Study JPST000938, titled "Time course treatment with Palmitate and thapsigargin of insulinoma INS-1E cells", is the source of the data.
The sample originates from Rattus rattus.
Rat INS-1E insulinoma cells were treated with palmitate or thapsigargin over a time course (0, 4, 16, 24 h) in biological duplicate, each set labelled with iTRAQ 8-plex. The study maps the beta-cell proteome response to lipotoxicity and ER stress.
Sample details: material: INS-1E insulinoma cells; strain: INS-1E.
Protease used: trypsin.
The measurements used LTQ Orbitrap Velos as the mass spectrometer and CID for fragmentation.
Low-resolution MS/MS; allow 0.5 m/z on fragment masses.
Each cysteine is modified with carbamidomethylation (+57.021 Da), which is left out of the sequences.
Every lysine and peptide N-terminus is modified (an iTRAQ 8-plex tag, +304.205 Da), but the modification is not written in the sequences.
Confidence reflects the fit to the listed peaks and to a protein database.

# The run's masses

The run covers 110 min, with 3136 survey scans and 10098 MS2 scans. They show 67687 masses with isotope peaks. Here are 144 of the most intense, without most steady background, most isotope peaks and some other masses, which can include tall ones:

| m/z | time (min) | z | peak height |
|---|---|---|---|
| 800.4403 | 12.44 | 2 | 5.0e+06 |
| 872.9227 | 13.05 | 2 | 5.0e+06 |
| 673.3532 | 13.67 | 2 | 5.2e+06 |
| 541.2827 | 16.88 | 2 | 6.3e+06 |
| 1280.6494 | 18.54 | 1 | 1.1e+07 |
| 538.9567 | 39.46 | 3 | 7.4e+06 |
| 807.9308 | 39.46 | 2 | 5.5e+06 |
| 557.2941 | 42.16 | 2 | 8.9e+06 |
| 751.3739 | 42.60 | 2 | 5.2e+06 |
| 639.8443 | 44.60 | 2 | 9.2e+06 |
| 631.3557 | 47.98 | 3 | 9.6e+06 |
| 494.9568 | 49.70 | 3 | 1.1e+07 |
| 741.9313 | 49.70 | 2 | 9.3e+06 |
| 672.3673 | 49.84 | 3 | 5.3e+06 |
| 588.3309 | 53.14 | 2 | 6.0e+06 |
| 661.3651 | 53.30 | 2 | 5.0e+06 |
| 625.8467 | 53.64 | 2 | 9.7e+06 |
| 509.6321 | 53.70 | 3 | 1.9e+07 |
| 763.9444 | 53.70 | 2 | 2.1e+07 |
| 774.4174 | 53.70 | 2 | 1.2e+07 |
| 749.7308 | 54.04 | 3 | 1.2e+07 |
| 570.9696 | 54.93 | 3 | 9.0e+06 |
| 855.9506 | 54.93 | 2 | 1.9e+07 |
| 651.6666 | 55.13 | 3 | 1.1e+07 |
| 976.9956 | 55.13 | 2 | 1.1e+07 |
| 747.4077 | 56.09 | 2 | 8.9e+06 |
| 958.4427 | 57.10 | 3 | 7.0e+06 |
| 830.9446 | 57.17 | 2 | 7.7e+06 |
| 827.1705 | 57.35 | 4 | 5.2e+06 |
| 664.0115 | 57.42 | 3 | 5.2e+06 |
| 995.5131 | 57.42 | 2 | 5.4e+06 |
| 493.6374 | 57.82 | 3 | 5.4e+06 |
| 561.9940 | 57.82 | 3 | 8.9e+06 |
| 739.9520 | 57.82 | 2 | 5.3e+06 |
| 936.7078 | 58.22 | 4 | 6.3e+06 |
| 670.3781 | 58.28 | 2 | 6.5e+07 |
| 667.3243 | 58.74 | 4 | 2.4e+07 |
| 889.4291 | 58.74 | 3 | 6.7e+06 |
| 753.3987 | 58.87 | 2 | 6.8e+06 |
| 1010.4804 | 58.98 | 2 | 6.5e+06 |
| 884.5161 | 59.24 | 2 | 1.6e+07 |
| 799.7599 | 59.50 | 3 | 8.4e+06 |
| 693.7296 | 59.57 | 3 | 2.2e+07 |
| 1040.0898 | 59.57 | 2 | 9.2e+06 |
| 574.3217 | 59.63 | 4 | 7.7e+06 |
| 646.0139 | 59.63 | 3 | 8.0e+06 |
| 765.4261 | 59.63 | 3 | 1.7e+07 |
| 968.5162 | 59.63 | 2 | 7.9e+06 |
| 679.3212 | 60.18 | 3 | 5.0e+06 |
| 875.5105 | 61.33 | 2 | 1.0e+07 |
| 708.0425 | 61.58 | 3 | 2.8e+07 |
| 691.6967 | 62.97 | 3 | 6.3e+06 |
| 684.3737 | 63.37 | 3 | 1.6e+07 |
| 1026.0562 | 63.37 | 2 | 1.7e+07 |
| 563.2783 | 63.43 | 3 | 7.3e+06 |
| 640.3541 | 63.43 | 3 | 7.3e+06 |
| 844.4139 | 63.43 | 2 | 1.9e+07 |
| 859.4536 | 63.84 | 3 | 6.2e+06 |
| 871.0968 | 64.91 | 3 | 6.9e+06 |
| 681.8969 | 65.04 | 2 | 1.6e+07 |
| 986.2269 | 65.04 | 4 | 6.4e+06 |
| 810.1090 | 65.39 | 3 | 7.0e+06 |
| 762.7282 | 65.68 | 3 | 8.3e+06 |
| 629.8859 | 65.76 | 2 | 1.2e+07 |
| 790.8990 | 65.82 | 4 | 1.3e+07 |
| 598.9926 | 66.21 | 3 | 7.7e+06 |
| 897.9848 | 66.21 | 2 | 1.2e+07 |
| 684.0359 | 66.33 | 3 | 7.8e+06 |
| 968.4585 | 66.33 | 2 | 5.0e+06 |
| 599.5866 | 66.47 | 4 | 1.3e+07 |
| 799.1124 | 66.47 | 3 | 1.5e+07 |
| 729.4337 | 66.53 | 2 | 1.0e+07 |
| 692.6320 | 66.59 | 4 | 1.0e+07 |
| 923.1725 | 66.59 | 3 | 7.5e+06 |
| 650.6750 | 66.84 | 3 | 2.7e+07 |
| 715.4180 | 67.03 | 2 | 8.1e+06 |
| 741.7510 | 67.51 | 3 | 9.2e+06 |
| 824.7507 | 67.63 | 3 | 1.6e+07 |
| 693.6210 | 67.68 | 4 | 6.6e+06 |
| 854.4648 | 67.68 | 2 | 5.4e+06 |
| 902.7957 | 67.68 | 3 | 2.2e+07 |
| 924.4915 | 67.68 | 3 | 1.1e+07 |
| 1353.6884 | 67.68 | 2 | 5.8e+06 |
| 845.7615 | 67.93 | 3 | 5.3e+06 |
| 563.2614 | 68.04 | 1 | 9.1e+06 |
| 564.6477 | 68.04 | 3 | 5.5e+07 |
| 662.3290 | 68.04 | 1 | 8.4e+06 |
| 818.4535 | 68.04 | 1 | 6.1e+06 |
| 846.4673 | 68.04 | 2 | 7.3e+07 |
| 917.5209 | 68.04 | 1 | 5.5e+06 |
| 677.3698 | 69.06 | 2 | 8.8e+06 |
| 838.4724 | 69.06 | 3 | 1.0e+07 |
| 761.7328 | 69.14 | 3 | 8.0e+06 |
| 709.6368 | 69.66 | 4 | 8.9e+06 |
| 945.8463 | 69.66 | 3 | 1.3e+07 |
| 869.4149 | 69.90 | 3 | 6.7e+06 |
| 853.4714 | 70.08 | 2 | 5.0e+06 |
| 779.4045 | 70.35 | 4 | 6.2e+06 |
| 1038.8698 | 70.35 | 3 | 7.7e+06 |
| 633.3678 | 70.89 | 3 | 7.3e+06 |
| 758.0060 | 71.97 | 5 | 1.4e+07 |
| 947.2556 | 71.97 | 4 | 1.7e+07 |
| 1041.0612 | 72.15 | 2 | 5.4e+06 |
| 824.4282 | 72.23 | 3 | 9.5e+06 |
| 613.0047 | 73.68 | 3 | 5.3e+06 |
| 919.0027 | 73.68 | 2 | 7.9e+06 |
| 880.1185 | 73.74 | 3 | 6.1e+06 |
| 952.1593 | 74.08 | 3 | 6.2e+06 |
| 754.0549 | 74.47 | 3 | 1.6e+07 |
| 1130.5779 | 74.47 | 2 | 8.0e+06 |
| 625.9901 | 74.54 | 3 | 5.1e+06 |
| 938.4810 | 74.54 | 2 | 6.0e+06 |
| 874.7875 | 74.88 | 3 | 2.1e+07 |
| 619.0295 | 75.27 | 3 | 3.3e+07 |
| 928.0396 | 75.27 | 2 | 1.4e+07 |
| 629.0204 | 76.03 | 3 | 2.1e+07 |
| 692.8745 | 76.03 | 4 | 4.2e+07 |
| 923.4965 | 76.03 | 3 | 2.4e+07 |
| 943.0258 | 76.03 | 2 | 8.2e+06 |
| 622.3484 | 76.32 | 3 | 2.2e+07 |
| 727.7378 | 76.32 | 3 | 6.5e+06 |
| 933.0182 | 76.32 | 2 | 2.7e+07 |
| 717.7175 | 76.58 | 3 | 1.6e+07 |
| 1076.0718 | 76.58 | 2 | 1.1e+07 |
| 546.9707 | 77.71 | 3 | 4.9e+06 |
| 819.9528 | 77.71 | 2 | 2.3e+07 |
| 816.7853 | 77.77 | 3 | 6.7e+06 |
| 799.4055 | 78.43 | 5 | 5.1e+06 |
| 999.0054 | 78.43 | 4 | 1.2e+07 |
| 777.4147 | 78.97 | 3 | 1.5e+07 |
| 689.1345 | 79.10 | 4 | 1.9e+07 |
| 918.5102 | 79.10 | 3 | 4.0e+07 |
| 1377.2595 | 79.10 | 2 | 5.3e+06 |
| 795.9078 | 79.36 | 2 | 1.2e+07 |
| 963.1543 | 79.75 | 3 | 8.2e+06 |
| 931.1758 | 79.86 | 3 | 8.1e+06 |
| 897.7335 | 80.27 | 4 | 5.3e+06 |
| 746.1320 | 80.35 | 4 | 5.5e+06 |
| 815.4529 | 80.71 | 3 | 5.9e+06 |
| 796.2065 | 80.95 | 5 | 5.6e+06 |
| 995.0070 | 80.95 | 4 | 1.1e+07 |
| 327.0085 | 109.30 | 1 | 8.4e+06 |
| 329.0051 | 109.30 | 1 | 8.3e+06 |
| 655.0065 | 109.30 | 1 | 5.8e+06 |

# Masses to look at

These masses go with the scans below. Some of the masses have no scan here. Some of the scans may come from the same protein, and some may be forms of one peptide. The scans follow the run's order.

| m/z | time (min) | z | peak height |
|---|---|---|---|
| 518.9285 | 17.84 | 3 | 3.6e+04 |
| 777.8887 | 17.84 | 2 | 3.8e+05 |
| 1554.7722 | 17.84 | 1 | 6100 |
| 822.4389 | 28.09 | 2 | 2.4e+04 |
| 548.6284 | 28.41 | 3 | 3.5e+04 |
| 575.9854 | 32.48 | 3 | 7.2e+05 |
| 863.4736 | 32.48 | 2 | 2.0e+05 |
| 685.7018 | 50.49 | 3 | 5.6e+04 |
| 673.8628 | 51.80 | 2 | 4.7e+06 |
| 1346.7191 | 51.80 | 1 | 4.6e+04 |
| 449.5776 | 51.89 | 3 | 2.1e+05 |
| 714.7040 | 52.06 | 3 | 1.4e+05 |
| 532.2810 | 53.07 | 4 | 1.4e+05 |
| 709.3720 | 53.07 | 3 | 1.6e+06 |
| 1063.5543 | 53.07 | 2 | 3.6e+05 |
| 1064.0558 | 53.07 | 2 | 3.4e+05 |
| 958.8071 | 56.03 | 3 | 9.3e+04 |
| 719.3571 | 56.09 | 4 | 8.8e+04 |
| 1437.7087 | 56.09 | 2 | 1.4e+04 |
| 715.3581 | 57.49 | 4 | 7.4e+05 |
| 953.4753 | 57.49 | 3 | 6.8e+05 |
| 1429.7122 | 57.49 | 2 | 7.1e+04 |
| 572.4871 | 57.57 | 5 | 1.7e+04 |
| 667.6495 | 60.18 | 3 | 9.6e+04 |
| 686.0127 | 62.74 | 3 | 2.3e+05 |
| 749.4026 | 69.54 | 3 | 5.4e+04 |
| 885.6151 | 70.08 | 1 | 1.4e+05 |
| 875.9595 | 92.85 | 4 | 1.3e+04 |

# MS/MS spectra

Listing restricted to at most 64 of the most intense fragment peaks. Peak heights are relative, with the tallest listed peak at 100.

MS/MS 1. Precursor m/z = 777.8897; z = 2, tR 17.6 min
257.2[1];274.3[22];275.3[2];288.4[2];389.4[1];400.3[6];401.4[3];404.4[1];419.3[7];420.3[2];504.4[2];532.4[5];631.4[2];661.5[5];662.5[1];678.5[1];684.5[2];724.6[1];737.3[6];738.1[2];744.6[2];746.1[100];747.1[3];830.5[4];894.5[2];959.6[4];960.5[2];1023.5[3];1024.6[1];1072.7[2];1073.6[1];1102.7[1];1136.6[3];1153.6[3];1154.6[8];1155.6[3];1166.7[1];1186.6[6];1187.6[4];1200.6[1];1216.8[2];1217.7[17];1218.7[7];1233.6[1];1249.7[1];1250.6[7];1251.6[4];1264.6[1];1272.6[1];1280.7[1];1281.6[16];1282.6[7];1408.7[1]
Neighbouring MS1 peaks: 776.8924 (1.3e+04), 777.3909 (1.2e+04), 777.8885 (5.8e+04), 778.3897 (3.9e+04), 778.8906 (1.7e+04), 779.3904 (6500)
Possible sequences: {"NIEM[Oxidation]TQEDVR": 0.99}
Protein: U5 small nuclear ribonucleoprotein 200 kDa helicase (Snrnp200, F1LNJ2, Rattus norvegicus)
Fragment assignments: 274.3 = y2; 1023.5 = y8; 1136.6 = y9; 419.3 = b1; 532.4 = b2; 661.5 = b3; 1166.7 = b7; 1281.6 = b8; 504.4 = a2; 420.3 = b1 isotope; 662.5 = b3 isotope; 1024.6 = y8 isotope; 1282.6 = b8 isotope

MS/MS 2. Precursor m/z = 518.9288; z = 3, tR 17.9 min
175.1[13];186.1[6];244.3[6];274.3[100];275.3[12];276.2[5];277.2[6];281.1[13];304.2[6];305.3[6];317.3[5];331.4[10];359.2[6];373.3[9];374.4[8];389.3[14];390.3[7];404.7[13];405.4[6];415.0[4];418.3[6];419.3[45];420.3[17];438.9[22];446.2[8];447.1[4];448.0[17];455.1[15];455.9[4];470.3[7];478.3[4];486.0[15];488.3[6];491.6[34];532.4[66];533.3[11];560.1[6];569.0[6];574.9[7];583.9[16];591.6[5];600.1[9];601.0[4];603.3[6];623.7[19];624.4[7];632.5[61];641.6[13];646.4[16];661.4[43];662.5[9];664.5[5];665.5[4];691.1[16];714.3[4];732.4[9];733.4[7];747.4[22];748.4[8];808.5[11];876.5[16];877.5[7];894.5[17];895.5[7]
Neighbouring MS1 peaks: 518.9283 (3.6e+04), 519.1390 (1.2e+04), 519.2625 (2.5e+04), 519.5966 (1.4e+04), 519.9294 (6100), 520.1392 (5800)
The same neutral mass as scan 1, at another charge and at about the same time. Recurring here: that scan's b1, b2, b3 and y2.
Possible sequences: {"NIEM[Oxidation]TQEDVR": 0.99}
Protein: U5 small nuclear ribonucleoprotein 200 kDa helicase (Snrnp200, F1LNJ2, Rattus norvegicus)
Fragment assignments: 175.1 = y1; 274.3 = y2; 389.3 = y3; 646.4 = y5; 747.4 = y6; 894.5 = y7; 448.0 = y7^2+; 569.0 = y9^2+; 419.3 = b1; 532.4 = b2; 661.4 = b3; 331.4 = b3^2+; 808.5 = b4; 404.7 = b4^2+; 583.9 = b7^2+; 641.6 = b8^2+; 691.1 = b9^2+; 876.5 = y7-18; 438.9 = y7-18^2+; 632.5 = b8-18^2+; 420.3 = b1 isotope; 533.3 = b2 isotope; 662.5 = b3 isotope; 748.4 = y6 isotope; 877.5 = y7-18 isotope; 895.5 = y7 isotope

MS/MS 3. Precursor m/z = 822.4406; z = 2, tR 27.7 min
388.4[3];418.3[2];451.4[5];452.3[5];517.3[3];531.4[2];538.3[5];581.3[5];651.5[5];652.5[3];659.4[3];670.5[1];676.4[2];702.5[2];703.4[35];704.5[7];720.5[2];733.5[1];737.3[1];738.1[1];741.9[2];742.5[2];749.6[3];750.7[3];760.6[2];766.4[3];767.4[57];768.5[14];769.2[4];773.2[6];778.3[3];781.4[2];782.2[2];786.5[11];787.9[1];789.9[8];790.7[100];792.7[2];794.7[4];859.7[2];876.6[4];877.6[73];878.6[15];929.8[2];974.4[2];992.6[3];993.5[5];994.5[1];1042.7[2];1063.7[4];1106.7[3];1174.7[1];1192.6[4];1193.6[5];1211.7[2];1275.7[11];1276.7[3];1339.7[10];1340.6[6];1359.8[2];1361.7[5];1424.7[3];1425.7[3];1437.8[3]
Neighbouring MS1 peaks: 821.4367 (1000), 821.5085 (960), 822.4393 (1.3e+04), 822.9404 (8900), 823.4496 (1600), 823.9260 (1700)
Possible sequences: {"M[Oxidation]EADPELSK": 0.99}
Protein: U5 small nuclear ribonucleoprotein 200 kDa helicase (Snrnp200, F1LNJ2, Rattus norvegicus)
Fragment assignments: 451.4 = y1; 538.3 = y2; 651.5 = y3; 877.6 = y5; 992.6 = y6; 1063.7 = y7; 1192.6 = y8; 452.3 = b1; 581.3 = b2; 767.4 = b4; 993.5 = b6; 1106.7 = b7; 1193.6 = b8; 1174.7 = y8-18; 768.5 = b4 isotope; 878.6 = y5 isotope; 994.5 = b6 isotope

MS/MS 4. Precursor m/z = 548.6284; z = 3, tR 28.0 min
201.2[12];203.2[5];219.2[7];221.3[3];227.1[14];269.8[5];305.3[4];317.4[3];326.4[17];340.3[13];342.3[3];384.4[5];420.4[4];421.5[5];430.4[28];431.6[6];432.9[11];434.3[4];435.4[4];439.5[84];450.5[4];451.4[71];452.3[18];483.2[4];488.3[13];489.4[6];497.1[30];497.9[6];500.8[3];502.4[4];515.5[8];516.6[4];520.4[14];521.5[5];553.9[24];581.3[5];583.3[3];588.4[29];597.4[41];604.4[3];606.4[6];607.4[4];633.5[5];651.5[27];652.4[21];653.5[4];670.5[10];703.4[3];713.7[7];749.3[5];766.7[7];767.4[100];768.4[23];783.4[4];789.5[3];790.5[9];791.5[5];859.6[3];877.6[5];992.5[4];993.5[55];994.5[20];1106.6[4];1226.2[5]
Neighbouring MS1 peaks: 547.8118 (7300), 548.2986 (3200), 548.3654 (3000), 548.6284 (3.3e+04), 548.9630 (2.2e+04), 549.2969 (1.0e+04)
The same neutral mass as scan 3, at another charge and at about the same time. Recurring here: scan 3's b2, b4, b6, b7, y1, y3, y5 and y6.
Possible sequences: {"M[Oxidation]EADPELSK": 0.99}
Protein: U5 small nuclear ribonucleoprotein 200 kDa helicase (Snrnp200, F1LNJ2, Rattus norvegicus)
Fragment assignments: 451.4 = y1; 269.8 = y2^2+; 651.5 = y3; 326.4 = y3^2+; 877.6 = y5; 439.5 = y5^2+; 992.5 = y6; 581.3 = b2; 767.4 = b4; 384.4 = b4^2+; 432.9 = b5^2+; 993.5 = b6; 1106.6 = b7; 553.9 = b7^2+; 434.3 = y1-17; 520.4 = y2-18; 633.5 = y3-18; 859.6 = y5-18; 430.4 = y5-18^2+; 497.1 = y6^2+ or b6^2+; 521.5 = y2-18 isotope; 768.4 = b4 isotope; 994.5 = b6 isotope

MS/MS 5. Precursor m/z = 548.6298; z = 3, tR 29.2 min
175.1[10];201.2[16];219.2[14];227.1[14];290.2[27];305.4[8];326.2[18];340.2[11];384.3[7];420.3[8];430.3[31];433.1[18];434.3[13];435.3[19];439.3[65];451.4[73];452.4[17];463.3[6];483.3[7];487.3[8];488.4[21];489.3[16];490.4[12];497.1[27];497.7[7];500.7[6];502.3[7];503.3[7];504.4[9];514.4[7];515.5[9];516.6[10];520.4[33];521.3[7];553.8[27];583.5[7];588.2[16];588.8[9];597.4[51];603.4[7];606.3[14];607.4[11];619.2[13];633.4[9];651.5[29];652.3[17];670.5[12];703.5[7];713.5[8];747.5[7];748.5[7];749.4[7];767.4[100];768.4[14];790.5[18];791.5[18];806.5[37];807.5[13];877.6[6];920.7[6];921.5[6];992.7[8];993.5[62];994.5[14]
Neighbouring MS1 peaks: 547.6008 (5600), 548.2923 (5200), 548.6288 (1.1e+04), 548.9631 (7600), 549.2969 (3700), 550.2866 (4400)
Same neutral mass as scan 3, in a different charge state. Recurring here: that scan's b4, b6, y1, y3, y5 and y6.
Possible sequences: {"M[Oxidation]EADPELSK": 0.99}
Protein: U5 small nuclear ribonucleoprotein 200 kDa helicase (Snrnp200, F1LNJ2, Rattus norvegicus)
Fragment assignments: 451.4 = y1; 651.5 = y3; 326.2 = y3^2+; 877.6 = y5; 439.3 = y5^2+; 992.7 = y6; 767.4 = b4; 384.3 = b4^2+; 433.1 = b5^2+; 993.5 = b6; 553.8 = b7^2+; 434.3 = y1-17; 520.4 = y2-18; 430.3 = y5-18^2+; 497.1 = y6^2+ or b6^2+; 768.4 = b4 isotope; 994.5 = b6 isotope

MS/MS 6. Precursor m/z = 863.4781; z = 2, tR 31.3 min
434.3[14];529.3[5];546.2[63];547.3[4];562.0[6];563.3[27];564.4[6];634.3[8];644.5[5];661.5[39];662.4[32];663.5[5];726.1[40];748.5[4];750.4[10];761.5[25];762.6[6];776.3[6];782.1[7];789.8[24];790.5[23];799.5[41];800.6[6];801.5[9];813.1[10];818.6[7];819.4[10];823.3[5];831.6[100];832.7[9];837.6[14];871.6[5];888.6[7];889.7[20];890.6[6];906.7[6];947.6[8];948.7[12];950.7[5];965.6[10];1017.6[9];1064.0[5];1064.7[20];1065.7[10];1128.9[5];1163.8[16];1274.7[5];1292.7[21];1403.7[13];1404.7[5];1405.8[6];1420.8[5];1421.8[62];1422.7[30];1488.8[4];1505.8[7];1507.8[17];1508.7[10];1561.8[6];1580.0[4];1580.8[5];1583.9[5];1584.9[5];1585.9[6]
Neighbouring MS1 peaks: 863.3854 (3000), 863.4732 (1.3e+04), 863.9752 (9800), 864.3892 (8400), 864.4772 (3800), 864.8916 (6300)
Possible sequences: {"EEVVQKEQE": 0.99}
Protein: Eukaryotic translation initiation factor 4H (Eif4h, Q5XI72, Rattus norvegicus)
Fragment assignments: 837.6 = y4; 965.6 = y5; 1064.7 = y6; 1163.8 = y7; 1292.7 = y8; 434.3 = b1; 563.3 = b2; 761.5 = b4; 889.7 = b5; 661.5 = b6^2+; 726.1 = b7^2+; 819.4 = y4-18; 947.6 = y5-18; 948.7 = y5-17; 1274.7 = y8-18; 644.5 = b3-18; 871.6 = b5-18; 634.3 = a3; 564.4 = b2 isotope; 762.6 = b4 isotope; 890.6 = b5 isotope; 1065.7 = y6 isotope

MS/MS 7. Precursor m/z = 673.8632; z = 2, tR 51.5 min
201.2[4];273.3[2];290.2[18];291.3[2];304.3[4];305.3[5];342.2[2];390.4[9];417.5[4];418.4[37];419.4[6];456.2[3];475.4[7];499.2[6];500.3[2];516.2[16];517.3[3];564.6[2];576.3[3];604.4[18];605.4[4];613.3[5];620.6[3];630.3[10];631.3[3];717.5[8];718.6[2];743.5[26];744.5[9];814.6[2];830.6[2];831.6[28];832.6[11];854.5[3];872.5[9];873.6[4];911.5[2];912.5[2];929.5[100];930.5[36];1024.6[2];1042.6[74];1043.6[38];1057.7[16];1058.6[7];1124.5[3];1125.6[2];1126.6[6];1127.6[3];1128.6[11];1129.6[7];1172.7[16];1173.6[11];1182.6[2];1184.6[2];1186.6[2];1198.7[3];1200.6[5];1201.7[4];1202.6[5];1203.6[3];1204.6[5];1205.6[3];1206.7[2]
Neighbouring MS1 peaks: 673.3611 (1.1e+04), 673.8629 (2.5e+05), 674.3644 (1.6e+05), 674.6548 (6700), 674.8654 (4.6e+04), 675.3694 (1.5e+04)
Possible sequences: {"IGELNPEDR": 0.99}
Protein: Sulfite oxidase, mitochondrial (Suox, Q07116, Rattus norvegicus)
Fragment assignments: 290.2 = y2; 516.2 = y4; 630.3 = y5; 743.5 = y6; 872.5 = y7; 929.5 = y8; 418.4 = b1; 475.4 = b2; 604.4 = b3; 717.5 = b4; 831.6 = b5; 1057.7 = b7; 1172.7 = b8; 499.2 = y4-17; 613.3 = y5-17; 854.5 = y7-18; 912.5 = y8-17; 814.6 = b5-17; 390.4 = a1; 576.3 = a3; 500.3 = y4-17 isotope; 517.3 = y4 isotope; 605.4 = b3 isotope; 631.3 = y5 isotope; 718.6 = b4 isotope; 744.5 = y6 isotope; 832.6 = b5 isotope; 873.6 = y7 isotope; 930.5 = y8 isotope; 1058.6 = b7 isotope; 1173.6 = b8 isotope

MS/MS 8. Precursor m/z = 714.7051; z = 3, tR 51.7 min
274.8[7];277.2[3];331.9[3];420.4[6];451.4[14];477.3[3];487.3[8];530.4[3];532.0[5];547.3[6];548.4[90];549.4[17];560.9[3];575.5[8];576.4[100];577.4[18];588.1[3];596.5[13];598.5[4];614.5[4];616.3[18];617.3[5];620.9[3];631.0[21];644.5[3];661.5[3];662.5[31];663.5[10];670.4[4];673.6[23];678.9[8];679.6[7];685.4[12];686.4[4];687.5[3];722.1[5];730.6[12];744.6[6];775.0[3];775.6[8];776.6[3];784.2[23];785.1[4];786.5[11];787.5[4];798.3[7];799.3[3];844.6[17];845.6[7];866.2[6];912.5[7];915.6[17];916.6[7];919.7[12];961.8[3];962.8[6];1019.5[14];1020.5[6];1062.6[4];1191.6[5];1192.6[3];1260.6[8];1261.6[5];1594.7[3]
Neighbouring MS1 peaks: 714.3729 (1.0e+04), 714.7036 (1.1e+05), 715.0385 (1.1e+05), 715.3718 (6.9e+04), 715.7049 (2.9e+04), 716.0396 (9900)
Possible sequences: {"DGVPLEM[Dioxidation]ECINPK": 0.90}
Protein: Copine-2 (Cpne2, F1M1L9, Rattus norvegicus)
Fragment assignments: 451.4 = y1; 274.8 = y2^2+; 662.5 = y3; 331.9 = y3^2+; 775.6 = y4; 614.5 = y7^2+; 678.9 = y8^2+; 784.2 = y10^2+; 420.4 = b1; 477.3 = b2; 576.4 = b3; 673.6 = b4; 786.5 = b5; 915.6 = b6; 1594.7 = b11; 644.5 = y3-18; 775.0 = y10-18^2+; 548.4 = y2 or a3; 577.4 = b3 isotope; 663.5 = y3 isotope; 776.6 = y4 isotope; 787.5 = b5 isotope; 916.6 = b6 isotope

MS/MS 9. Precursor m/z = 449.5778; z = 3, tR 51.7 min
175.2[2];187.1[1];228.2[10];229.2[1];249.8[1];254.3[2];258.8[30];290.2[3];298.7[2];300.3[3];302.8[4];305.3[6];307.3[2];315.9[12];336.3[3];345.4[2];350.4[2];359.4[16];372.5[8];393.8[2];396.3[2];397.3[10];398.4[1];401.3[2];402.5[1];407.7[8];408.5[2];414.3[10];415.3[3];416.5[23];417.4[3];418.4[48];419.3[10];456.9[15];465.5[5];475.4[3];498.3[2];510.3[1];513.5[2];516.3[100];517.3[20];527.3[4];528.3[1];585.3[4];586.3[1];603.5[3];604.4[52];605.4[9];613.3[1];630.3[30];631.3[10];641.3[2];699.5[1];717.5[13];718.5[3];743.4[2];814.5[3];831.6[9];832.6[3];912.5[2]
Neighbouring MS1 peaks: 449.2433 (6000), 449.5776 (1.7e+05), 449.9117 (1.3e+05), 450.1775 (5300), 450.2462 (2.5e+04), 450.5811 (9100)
The same neutral mass as scan 7, at another charge and at about the same time. Shared peaks include that scan's b2, b3, b4, b5, y2, y4, y5 and y6.
Possible sequences: {"IGELNPEDR": 0.99}
Protein: Sulfite oxidase, mitochondrial (Suox, Q07116, Rattus norvegicus)
Fragment assignments: 290.2 = y2; 516.3 = y4; 258.8 = y4^2+; 630.3 = y5; 315.9 = y5^2+; 743.4 = y6; 372.5 = y6^2+; 418.4 = b1; 475.4 = b2; 604.4 = b3; 717.5 = b4; 359.4 = b4^2+; 831.6 = b5; 416.5 = b5^2+; 498.3 = y4-18; 350.4 = b4-18^2+; 814.5 = b5-17; 517.3 = y4 isotope; 605.4 = b3 isotope; 631.3 = y5 isotope; 718.5 = b4 isotope; 832.6 = b5 isotope

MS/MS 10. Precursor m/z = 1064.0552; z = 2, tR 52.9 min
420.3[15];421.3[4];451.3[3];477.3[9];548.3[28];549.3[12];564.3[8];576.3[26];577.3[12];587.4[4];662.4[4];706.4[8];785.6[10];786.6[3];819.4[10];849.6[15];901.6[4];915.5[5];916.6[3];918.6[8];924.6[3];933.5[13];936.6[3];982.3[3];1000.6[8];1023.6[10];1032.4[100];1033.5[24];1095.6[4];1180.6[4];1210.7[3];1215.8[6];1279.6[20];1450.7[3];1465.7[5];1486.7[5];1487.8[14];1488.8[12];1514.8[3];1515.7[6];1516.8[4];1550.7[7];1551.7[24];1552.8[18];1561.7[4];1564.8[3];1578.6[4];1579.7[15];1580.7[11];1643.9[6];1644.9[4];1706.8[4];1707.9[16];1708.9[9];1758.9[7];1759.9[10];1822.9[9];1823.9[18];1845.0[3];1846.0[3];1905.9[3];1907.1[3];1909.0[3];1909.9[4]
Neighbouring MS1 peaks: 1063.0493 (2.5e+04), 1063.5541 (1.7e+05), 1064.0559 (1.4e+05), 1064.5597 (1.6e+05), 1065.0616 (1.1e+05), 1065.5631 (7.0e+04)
Possible sequences: {"DGVPLEM[Oxidation]ECINPK as its M+1 isotope": 0.80, "DGVPLEM[Oxidation]ECIN[Deamidated]PK": 0.05}
Protein: Copine-2 (Cpne2, F1M1L9, Rattus norvegicus)
Fragment assignments, assuming the first: 451.3 = y1; 662.4 = y3; 1706.8 = y12; 420.3 = b1; 477.3 = b2; 576.3 = b3; 915.5 = b6; 1578.6 = b11; 918.6 = y5-17; 1561.7 = b11-17; 548.3 = y2 or a3; 421.3 = b1 isotope; 577.3 = b3 isotope; 916.6 = b6 isotope

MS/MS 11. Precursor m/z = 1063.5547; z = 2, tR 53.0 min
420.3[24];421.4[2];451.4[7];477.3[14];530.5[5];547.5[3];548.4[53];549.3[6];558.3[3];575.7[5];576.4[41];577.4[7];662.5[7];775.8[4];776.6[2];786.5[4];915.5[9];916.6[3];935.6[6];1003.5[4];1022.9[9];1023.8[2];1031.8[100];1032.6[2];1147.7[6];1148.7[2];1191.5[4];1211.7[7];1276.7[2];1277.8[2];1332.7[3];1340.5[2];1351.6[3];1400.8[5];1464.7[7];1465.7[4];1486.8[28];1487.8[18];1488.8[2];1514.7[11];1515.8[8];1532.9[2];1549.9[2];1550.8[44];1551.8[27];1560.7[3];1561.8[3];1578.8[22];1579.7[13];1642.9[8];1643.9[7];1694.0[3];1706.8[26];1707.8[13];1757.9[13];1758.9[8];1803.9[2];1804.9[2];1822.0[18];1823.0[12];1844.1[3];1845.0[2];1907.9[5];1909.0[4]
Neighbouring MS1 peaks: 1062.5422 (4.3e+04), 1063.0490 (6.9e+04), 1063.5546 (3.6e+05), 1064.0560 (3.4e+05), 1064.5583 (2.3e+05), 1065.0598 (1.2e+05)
Against scan 8, the neutral mass is about 16.00 Da lighter. Recurring here: that scan's b1, b2, b3, b5, b6, y1 and y3. Moved by the same mass: scan 8's b11 to 1578.8.
Possible sequences: {"DGVPLEM[Oxidation]ECINPK": 0.99}
Protein: Copine-2 (Cpne2, F1M1L9, Rattus norvegicus)
Fragment assignments: 451.4 = y1; 662.5 = y3; 935.6 = y5; 1211.7 = y7; 1340.5 = y8; 1550.8 = y10; 1706.8 = y12; 420.3 = b1; 477.3 = b2; 576.4 = b3; 786.5 = b5; 915.5 = b6; 1191.5 = b8; 1351.6 = b9; 1464.7 = b10; 1578.8 = b11; 530.5 = y2-18; 1532.9 = y10-18; 558.3 = b3-18; 1560.7 = b11-18; 1561.8 = b11-17; 548.4 = y2 or a3; 421.4 = b1 isotope; 577.4 = b3 isotope; 916.6 = b6 isotope; 1465.7 = b10 isotope; 1551.8 = y10 isotope; 1579.7 = b11 isotope; 1707.8 = y12 isotope

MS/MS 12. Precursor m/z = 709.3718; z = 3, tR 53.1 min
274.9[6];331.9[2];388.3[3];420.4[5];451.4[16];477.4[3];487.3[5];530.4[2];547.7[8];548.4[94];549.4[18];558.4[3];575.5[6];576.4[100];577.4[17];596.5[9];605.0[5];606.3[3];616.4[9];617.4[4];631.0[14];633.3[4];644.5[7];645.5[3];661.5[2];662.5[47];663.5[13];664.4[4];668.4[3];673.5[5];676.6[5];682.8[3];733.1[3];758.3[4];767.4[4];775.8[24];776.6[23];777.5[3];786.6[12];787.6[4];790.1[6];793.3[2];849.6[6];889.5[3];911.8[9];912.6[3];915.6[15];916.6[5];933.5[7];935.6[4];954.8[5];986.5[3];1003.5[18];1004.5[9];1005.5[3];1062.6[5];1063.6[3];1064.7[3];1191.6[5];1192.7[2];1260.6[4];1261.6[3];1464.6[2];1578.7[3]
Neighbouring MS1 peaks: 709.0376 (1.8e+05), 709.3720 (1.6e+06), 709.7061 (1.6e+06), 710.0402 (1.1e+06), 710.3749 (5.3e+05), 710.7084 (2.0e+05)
Same neutral mass as scan 11, in a different charge state and at about the same time. Shared peaks include that scan's b3, b5, b6, b8, b11, y1, y3 and y5.
Possible sequences: {"DGVPLEM[Oxidation]ECINPK": 0.99}
Protein: Copine-2 (Cpne2, F1M1L9, Rattus norvegicus)
Fragment assignments: 451.4 = y1; 548.4 = y2; 274.9 = y2^2+; 662.5 = y3; 331.9 = y3^2+; 388.3 = y4^2+; 935.6 = y5; 606.3 = y7^2+; 775.8 = y10^2+; 420.4 = b1; 477.4 = b2; 576.4 = b3; 673.5 = b4; 786.6 = b5; 915.6 = b6; 1062.6 = b7; 1191.6 = b8; 596.5 = b8^2+; 676.6 = b9^2+; 733.1 = b10^2+; 1578.7 = b11; 790.1 = b11^2+; 644.5 = y3-18; 558.4 = b3-18; 549.4 = y2 isotope; 577.4 = b3 isotope; 663.5 = y3 isotope; 787.6 = b5 isotope; 916.6 = b6 isotope; 1063.6 = b7 isotope; 1192.7 = b8 isotope

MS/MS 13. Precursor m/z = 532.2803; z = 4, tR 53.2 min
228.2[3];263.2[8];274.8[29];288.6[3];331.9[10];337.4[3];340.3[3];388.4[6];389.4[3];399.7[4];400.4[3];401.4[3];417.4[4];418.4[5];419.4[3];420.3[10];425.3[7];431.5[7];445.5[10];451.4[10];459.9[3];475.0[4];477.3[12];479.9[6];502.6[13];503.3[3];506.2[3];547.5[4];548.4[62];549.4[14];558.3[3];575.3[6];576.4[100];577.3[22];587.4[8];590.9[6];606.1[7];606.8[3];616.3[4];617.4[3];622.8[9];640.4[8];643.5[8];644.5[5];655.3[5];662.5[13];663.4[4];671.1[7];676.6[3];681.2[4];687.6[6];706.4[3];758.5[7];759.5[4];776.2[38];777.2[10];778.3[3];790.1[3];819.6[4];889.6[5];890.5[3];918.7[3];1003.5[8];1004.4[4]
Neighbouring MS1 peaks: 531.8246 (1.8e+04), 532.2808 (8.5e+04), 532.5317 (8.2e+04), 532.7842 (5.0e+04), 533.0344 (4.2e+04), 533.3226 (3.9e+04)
Same neutral mass as scan 12, at another charge and at about the same time. The peaks in common include that scan's b2, b3, y1, y2, y2^2+, y3, y3^2+ and y10^2+.
Possible sequences: {"DGVPLEM[Oxidation]ECINPK": 0.99}
Protein: Copine-2 (Cpne2, F1M1L9, Rattus norvegicus)
Fragment assignments: 451.4 = y1; 548.4 = y2; 274.8 = y2^2+; 662.5 = y3; 331.9 = y3^2+; 671.1 = y8^2+; 776.2 = y10^2+; 420.3 = b1; 477.3 = b2; 576.4 = b3; 558.3 = b3-18; 549.4 = y2 isotope; 577.3 = b3 isotope; 663.4 = y3 isotope

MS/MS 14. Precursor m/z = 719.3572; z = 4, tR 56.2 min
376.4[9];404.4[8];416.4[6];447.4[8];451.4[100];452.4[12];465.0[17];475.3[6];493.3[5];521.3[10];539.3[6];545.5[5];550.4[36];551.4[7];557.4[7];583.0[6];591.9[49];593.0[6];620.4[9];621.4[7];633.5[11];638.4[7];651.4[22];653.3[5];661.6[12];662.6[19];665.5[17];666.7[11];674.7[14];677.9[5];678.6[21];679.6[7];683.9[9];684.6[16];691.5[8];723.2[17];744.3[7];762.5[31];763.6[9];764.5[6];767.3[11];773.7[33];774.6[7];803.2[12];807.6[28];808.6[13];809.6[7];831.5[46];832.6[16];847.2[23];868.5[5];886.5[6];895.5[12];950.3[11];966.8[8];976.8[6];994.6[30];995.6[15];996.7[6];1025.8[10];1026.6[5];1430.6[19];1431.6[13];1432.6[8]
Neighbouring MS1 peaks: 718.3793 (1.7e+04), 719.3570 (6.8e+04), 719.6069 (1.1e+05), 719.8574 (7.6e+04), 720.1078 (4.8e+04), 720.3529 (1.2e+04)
Possible sequences: {"AAGEECP[Oxidation]M[Oxidation]FTPPGGETVEQVK": 0.85}
Protein: Fructose-2,6-bisphosphatase TIGAR (Tigar, A0A0G2K8S8, Rattus norvegicus)
Fragment assignments: 451.4 = y1; 550.4 = y2; 678.6 = y3; 807.6 = y4; 404.4 = y4^2+; 674.7 = y10^2+; 723.2 = y11^2+; 773.7 = y12^2+; 847.2 = y13^2+; 376.4 = b1; 447.4 = b2; 633.5 = b4; 762.5 = b5; 591.9 = b8^2+; 1430.6 = b10; 1025.8 = b17-18^2+; 665.5 = y10-18^2+ or b9^2+; 452.4 = y1 isotope; 551.4 = y2 isotope; 679.6 = y3 isotope; 763.6 = b5 isotope; 808.6 = y4 isotope; 1431.6 = b10 isotope

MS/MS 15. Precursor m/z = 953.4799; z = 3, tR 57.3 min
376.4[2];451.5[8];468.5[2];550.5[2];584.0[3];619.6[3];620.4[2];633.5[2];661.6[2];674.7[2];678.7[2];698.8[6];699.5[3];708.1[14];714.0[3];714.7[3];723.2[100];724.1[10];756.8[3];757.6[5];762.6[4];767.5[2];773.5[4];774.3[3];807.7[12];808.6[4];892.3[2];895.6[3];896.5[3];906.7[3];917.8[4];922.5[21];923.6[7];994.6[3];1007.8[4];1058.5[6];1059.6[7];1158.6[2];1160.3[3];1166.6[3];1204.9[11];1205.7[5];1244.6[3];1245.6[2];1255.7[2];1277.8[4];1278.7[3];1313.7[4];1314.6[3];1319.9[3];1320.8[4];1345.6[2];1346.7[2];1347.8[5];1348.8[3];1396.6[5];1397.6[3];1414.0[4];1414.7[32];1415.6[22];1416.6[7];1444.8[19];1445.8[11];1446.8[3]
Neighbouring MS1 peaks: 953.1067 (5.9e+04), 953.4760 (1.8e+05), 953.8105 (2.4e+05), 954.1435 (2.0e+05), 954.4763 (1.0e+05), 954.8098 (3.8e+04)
Relative to scan 14, this peptide measures about 15.98 Da lighter. The peaks in common include scan 14's b4, b5, y1, y2, y4, y10^2+, y11^2+ and y12^2+. Moved by the same mass: scan 14's b10 to 1414.7.
Possible sequences: {"AAGEECPM[Oxidation]FTPPGGETVEQVK": 0.99}
Protein: Fructose-2,6-bisphosphatase TIGAR (Tigar, A0A0G2K8S8, Rattus norvegicus)
Fragment assignments: 451.5 = y1; 550.5 = y2; 807.7 = y4; 906.7 = y5; 1007.8 = y6; 1347.8 = y10; 674.7 = y10^2+; 1444.8 = y11; 723.2 = y11^2+; 773.5 = y12^2+; 376.4 = b1; 633.5 = b4; 762.6 = b5; 922.5 = b6; 1166.6 = b8; 1313.7 = b9; 1414.7 = b10; 708.1 = b10^2+; 1204.9 = b20^2+; 808.6 = y4 isotope; 923.6 = b6 isotope; 1314.6 = b9 isotope; 1348.8 = y10 isotope; 1415.6 = b10 isotope; 1445.8 = y11 isotope

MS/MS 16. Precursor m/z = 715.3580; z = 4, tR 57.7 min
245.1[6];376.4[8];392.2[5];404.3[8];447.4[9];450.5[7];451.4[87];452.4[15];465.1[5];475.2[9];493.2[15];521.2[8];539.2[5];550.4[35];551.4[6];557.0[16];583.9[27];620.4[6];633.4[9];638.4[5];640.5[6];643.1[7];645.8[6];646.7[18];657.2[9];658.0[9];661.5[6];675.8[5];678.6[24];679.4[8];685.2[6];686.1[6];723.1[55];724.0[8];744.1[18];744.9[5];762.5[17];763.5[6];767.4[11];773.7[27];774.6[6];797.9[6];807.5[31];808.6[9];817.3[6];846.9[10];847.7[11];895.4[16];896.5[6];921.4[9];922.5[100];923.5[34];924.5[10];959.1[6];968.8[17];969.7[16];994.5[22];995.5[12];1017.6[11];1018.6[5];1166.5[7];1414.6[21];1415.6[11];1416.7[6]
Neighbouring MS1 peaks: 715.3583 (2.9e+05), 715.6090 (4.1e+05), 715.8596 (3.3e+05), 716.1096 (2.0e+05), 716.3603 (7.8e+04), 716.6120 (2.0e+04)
Same neutral mass as scan 15, at another charge and at about the same time. The peaks in common include scan 15's b6, b8, b10, y1, y2, y4, y11^2+ and y12^2+.
Possible sequences: {"AAGEECPM[Oxidation]FTPPGGETVEQVK": 0.99}
Protein: Fructose-2,6-bisphosphatase TIGAR (Tigar, A0A0G2K8S8, Rattus norvegicus)
Fragment assignments: 451.4 = y1; 550.4 = y2; 678.6 = y3; 807.5 = y4; 404.3 = y4^2+; 723.1 = y11^2+; 773.7 = y12^2+; 846.9 = y13^2+; 376.4 = b1; 447.4 = b2; 633.4 = b4; 762.5 = b5; 922.5 = b6; 1166.5 = b8; 583.9 = b8^2+; 1414.6 = b10; 661.5 = y3-17; 1017.6 = b17-18^2+; 452.4 = y1 isotope; 551.4 = y2 isotope; 679.4 = y3 isotope; 763.5 = b5 isotope; 808.6 = y4 isotope; 923.5 = b6 isotope; 1415.6 = b10 isotope

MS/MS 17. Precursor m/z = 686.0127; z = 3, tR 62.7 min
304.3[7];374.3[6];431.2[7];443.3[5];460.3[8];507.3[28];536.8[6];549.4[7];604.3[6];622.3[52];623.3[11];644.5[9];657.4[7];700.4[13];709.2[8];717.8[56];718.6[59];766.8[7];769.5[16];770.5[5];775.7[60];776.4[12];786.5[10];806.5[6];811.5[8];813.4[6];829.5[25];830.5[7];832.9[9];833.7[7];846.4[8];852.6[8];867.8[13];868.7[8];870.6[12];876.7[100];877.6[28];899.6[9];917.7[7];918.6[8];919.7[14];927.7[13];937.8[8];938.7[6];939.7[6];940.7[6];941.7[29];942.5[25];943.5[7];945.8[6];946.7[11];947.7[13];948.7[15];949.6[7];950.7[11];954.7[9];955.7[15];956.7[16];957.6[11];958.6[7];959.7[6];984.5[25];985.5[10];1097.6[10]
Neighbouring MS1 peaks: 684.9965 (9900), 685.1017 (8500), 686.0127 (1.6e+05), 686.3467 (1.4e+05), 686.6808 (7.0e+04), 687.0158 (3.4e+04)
Possible sequences: {"SDDFTNLLEQERER": 0.99}
Protein: Filamin-A-interacting protein 1 (Filip1, Q8K4T4, Rattus norvegicus)
Fragment assignments: 304.3 = y2; 460.3 = y3; 846.4 = y6; 536.8 = y8^2+; 644.5 = y10^2+; 717.8 = y11^2+; 775.7 = y12^2+; 832.9 = y13^2+; 507.3 = b2; 622.3 = b3; 769.5 = b4; 870.6 = b5; 984.5 = b6; 1097.6 = b7; 549.4 = b7^2+; 876.7 = b12^2+; 941.7 = b13^2+; 443.3 = y3-17; 700.4 = y5-17; 829.5 = y6-17; 604.3 = b3-18; 852.6 = b5-18; 623.3 = b3 isotope; 770.5 = b4 isotope; 830.5 = y6-17 isotope; 985.5 = b6 isotope

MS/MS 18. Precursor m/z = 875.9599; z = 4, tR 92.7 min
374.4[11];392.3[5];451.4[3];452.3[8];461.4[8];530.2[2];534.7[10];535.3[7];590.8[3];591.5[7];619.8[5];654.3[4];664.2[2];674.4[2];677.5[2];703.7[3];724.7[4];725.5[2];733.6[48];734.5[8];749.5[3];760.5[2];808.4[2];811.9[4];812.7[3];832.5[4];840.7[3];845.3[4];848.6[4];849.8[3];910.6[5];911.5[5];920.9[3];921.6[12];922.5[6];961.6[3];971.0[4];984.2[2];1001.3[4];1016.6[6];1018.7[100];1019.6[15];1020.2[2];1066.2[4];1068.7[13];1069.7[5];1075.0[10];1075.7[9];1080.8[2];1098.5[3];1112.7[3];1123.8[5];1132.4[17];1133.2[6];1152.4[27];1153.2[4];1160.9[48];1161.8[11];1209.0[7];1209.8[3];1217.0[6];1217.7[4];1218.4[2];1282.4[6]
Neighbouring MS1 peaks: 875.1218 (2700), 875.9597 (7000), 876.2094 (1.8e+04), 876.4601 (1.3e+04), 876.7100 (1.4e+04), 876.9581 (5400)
Possible sequences: {"SPPYTAFLGNLPYDVTEDSIKDFFR": 0.90}
Protein: Eukaryotic translation initiation factor 4B (Eif4b, Q5RKG9, Rattus norvegicus)
Fragment assignments: 1016.6 = y5; 1018.7 = y14^2+; 1075.0 = y15^2+; 1132.4 = y16^2+; 1160.9 = y17^2+; 392.3 = b1; 749.5 = b4; 921.6 = b6; 1068.7 = b7; 733.6 = b11^2+; 451.4 = y3-18; 1112.7 = y6-17; 461.4 = a2; 922.5 = b6 isotope; 1069.7 = b7 isotope

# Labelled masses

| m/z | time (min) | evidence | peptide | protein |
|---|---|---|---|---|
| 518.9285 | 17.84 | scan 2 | NIEM[Oxidation]TQEDVR | Snrnp200 |
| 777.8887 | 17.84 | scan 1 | NIEM[Oxidation]TQEDVR | Snrnp200 |
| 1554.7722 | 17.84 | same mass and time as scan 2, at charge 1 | NIEM[Oxidation]TQEDVR | Snrnp200 |
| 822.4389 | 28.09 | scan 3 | M[Oxidation]EADPELSK | Snrnp200 |
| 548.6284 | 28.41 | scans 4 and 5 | M[Oxidation]EADPELSK | Snrnp200 |
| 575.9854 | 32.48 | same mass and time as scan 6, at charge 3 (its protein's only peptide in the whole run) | EEVVQKEQE | Eif4h (rests on one peptide) |
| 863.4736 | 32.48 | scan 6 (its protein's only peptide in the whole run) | EEVVQKEQE | Eif4h (rests on one peptide) |
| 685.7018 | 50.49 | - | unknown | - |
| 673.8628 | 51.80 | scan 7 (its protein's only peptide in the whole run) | IGELNPEDR | Suox (rests on one peptide) |
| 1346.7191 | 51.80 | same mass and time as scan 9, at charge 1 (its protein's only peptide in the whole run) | IGELNPEDR | Suox (rests on one peptide) |
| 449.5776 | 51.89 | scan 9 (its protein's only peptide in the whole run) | IGELNPEDR | Suox (rests on one peptide) |
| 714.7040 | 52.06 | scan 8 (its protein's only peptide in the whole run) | DGVPLEM[Dioxidation]ECINPK | Cpne2 (rests on one peptide) |
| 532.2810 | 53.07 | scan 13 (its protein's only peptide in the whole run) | DGVPLEM[Oxidation]ECINPK | Cpne2 (rests on one peptide) |
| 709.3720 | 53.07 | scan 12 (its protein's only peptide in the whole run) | DGVPLEM[Oxidation]ECINPK | Cpne2 (rests on one peptide) |
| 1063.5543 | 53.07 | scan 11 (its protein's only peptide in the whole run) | DGVPLEM[Oxidation]ECINPK | Cpne2 (rests on one peptide) |
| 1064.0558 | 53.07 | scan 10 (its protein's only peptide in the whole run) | DGVPLEM[Oxidation]ECINPK as its M+1 isotope (uncertain) | Cpne2 (rests on one peptide) |
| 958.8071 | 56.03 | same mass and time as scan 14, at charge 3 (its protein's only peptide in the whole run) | AAGEECP[Oxidation]M[Oxidation]FTPPGGETVEQVK | Tigar (rests on one peptide) |
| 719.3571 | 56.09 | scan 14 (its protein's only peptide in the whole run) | AAGEECP[Oxidation]M[Oxidation]FTPPGGETVEQVK | Tigar (rests on one peptide) |
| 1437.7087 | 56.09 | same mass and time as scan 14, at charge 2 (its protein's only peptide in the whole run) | AAGEECP[Oxidation]M[Oxidation]FTPPGGETVEQVK | Tigar (rests on one peptide) |
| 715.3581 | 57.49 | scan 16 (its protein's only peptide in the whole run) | AAGEECPM[Oxidation]FTPPGGETVEQVK | Tigar (rests on one peptide) |
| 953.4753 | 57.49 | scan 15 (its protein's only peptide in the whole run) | AAGEECPM[Oxidation]FTPPGGETVEQVK | Tigar (rests on one peptide) |
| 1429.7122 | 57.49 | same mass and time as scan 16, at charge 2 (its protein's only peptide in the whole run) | AAGEECPM[Oxidation]FTPPGGETVEQVK | Tigar (rests on one peptide) |
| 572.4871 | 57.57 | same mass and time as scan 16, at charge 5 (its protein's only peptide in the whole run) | AAGEECPM[Oxidation]FTPPGGETVEQVK | Tigar (rests on one peptide) |
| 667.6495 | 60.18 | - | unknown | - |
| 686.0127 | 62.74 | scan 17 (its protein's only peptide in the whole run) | SDDFTNLLEQERER | Filip1 (rests on one peptide) |
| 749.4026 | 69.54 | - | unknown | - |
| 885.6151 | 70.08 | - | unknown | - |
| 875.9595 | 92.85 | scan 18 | SPPYTAFLGNLPYDVTEDSIKDFFR | Eif4b |

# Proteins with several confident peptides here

- Scans 1, 2, 3, 4 and 5: 2 peptides of U5 small nuclear ribonucleoprotein 200 kDa helicase (Snrnp200, F1LNJ2, Rattus norvegicus). These scans cover residues 350-358 and 638-647 of its 2139 residues.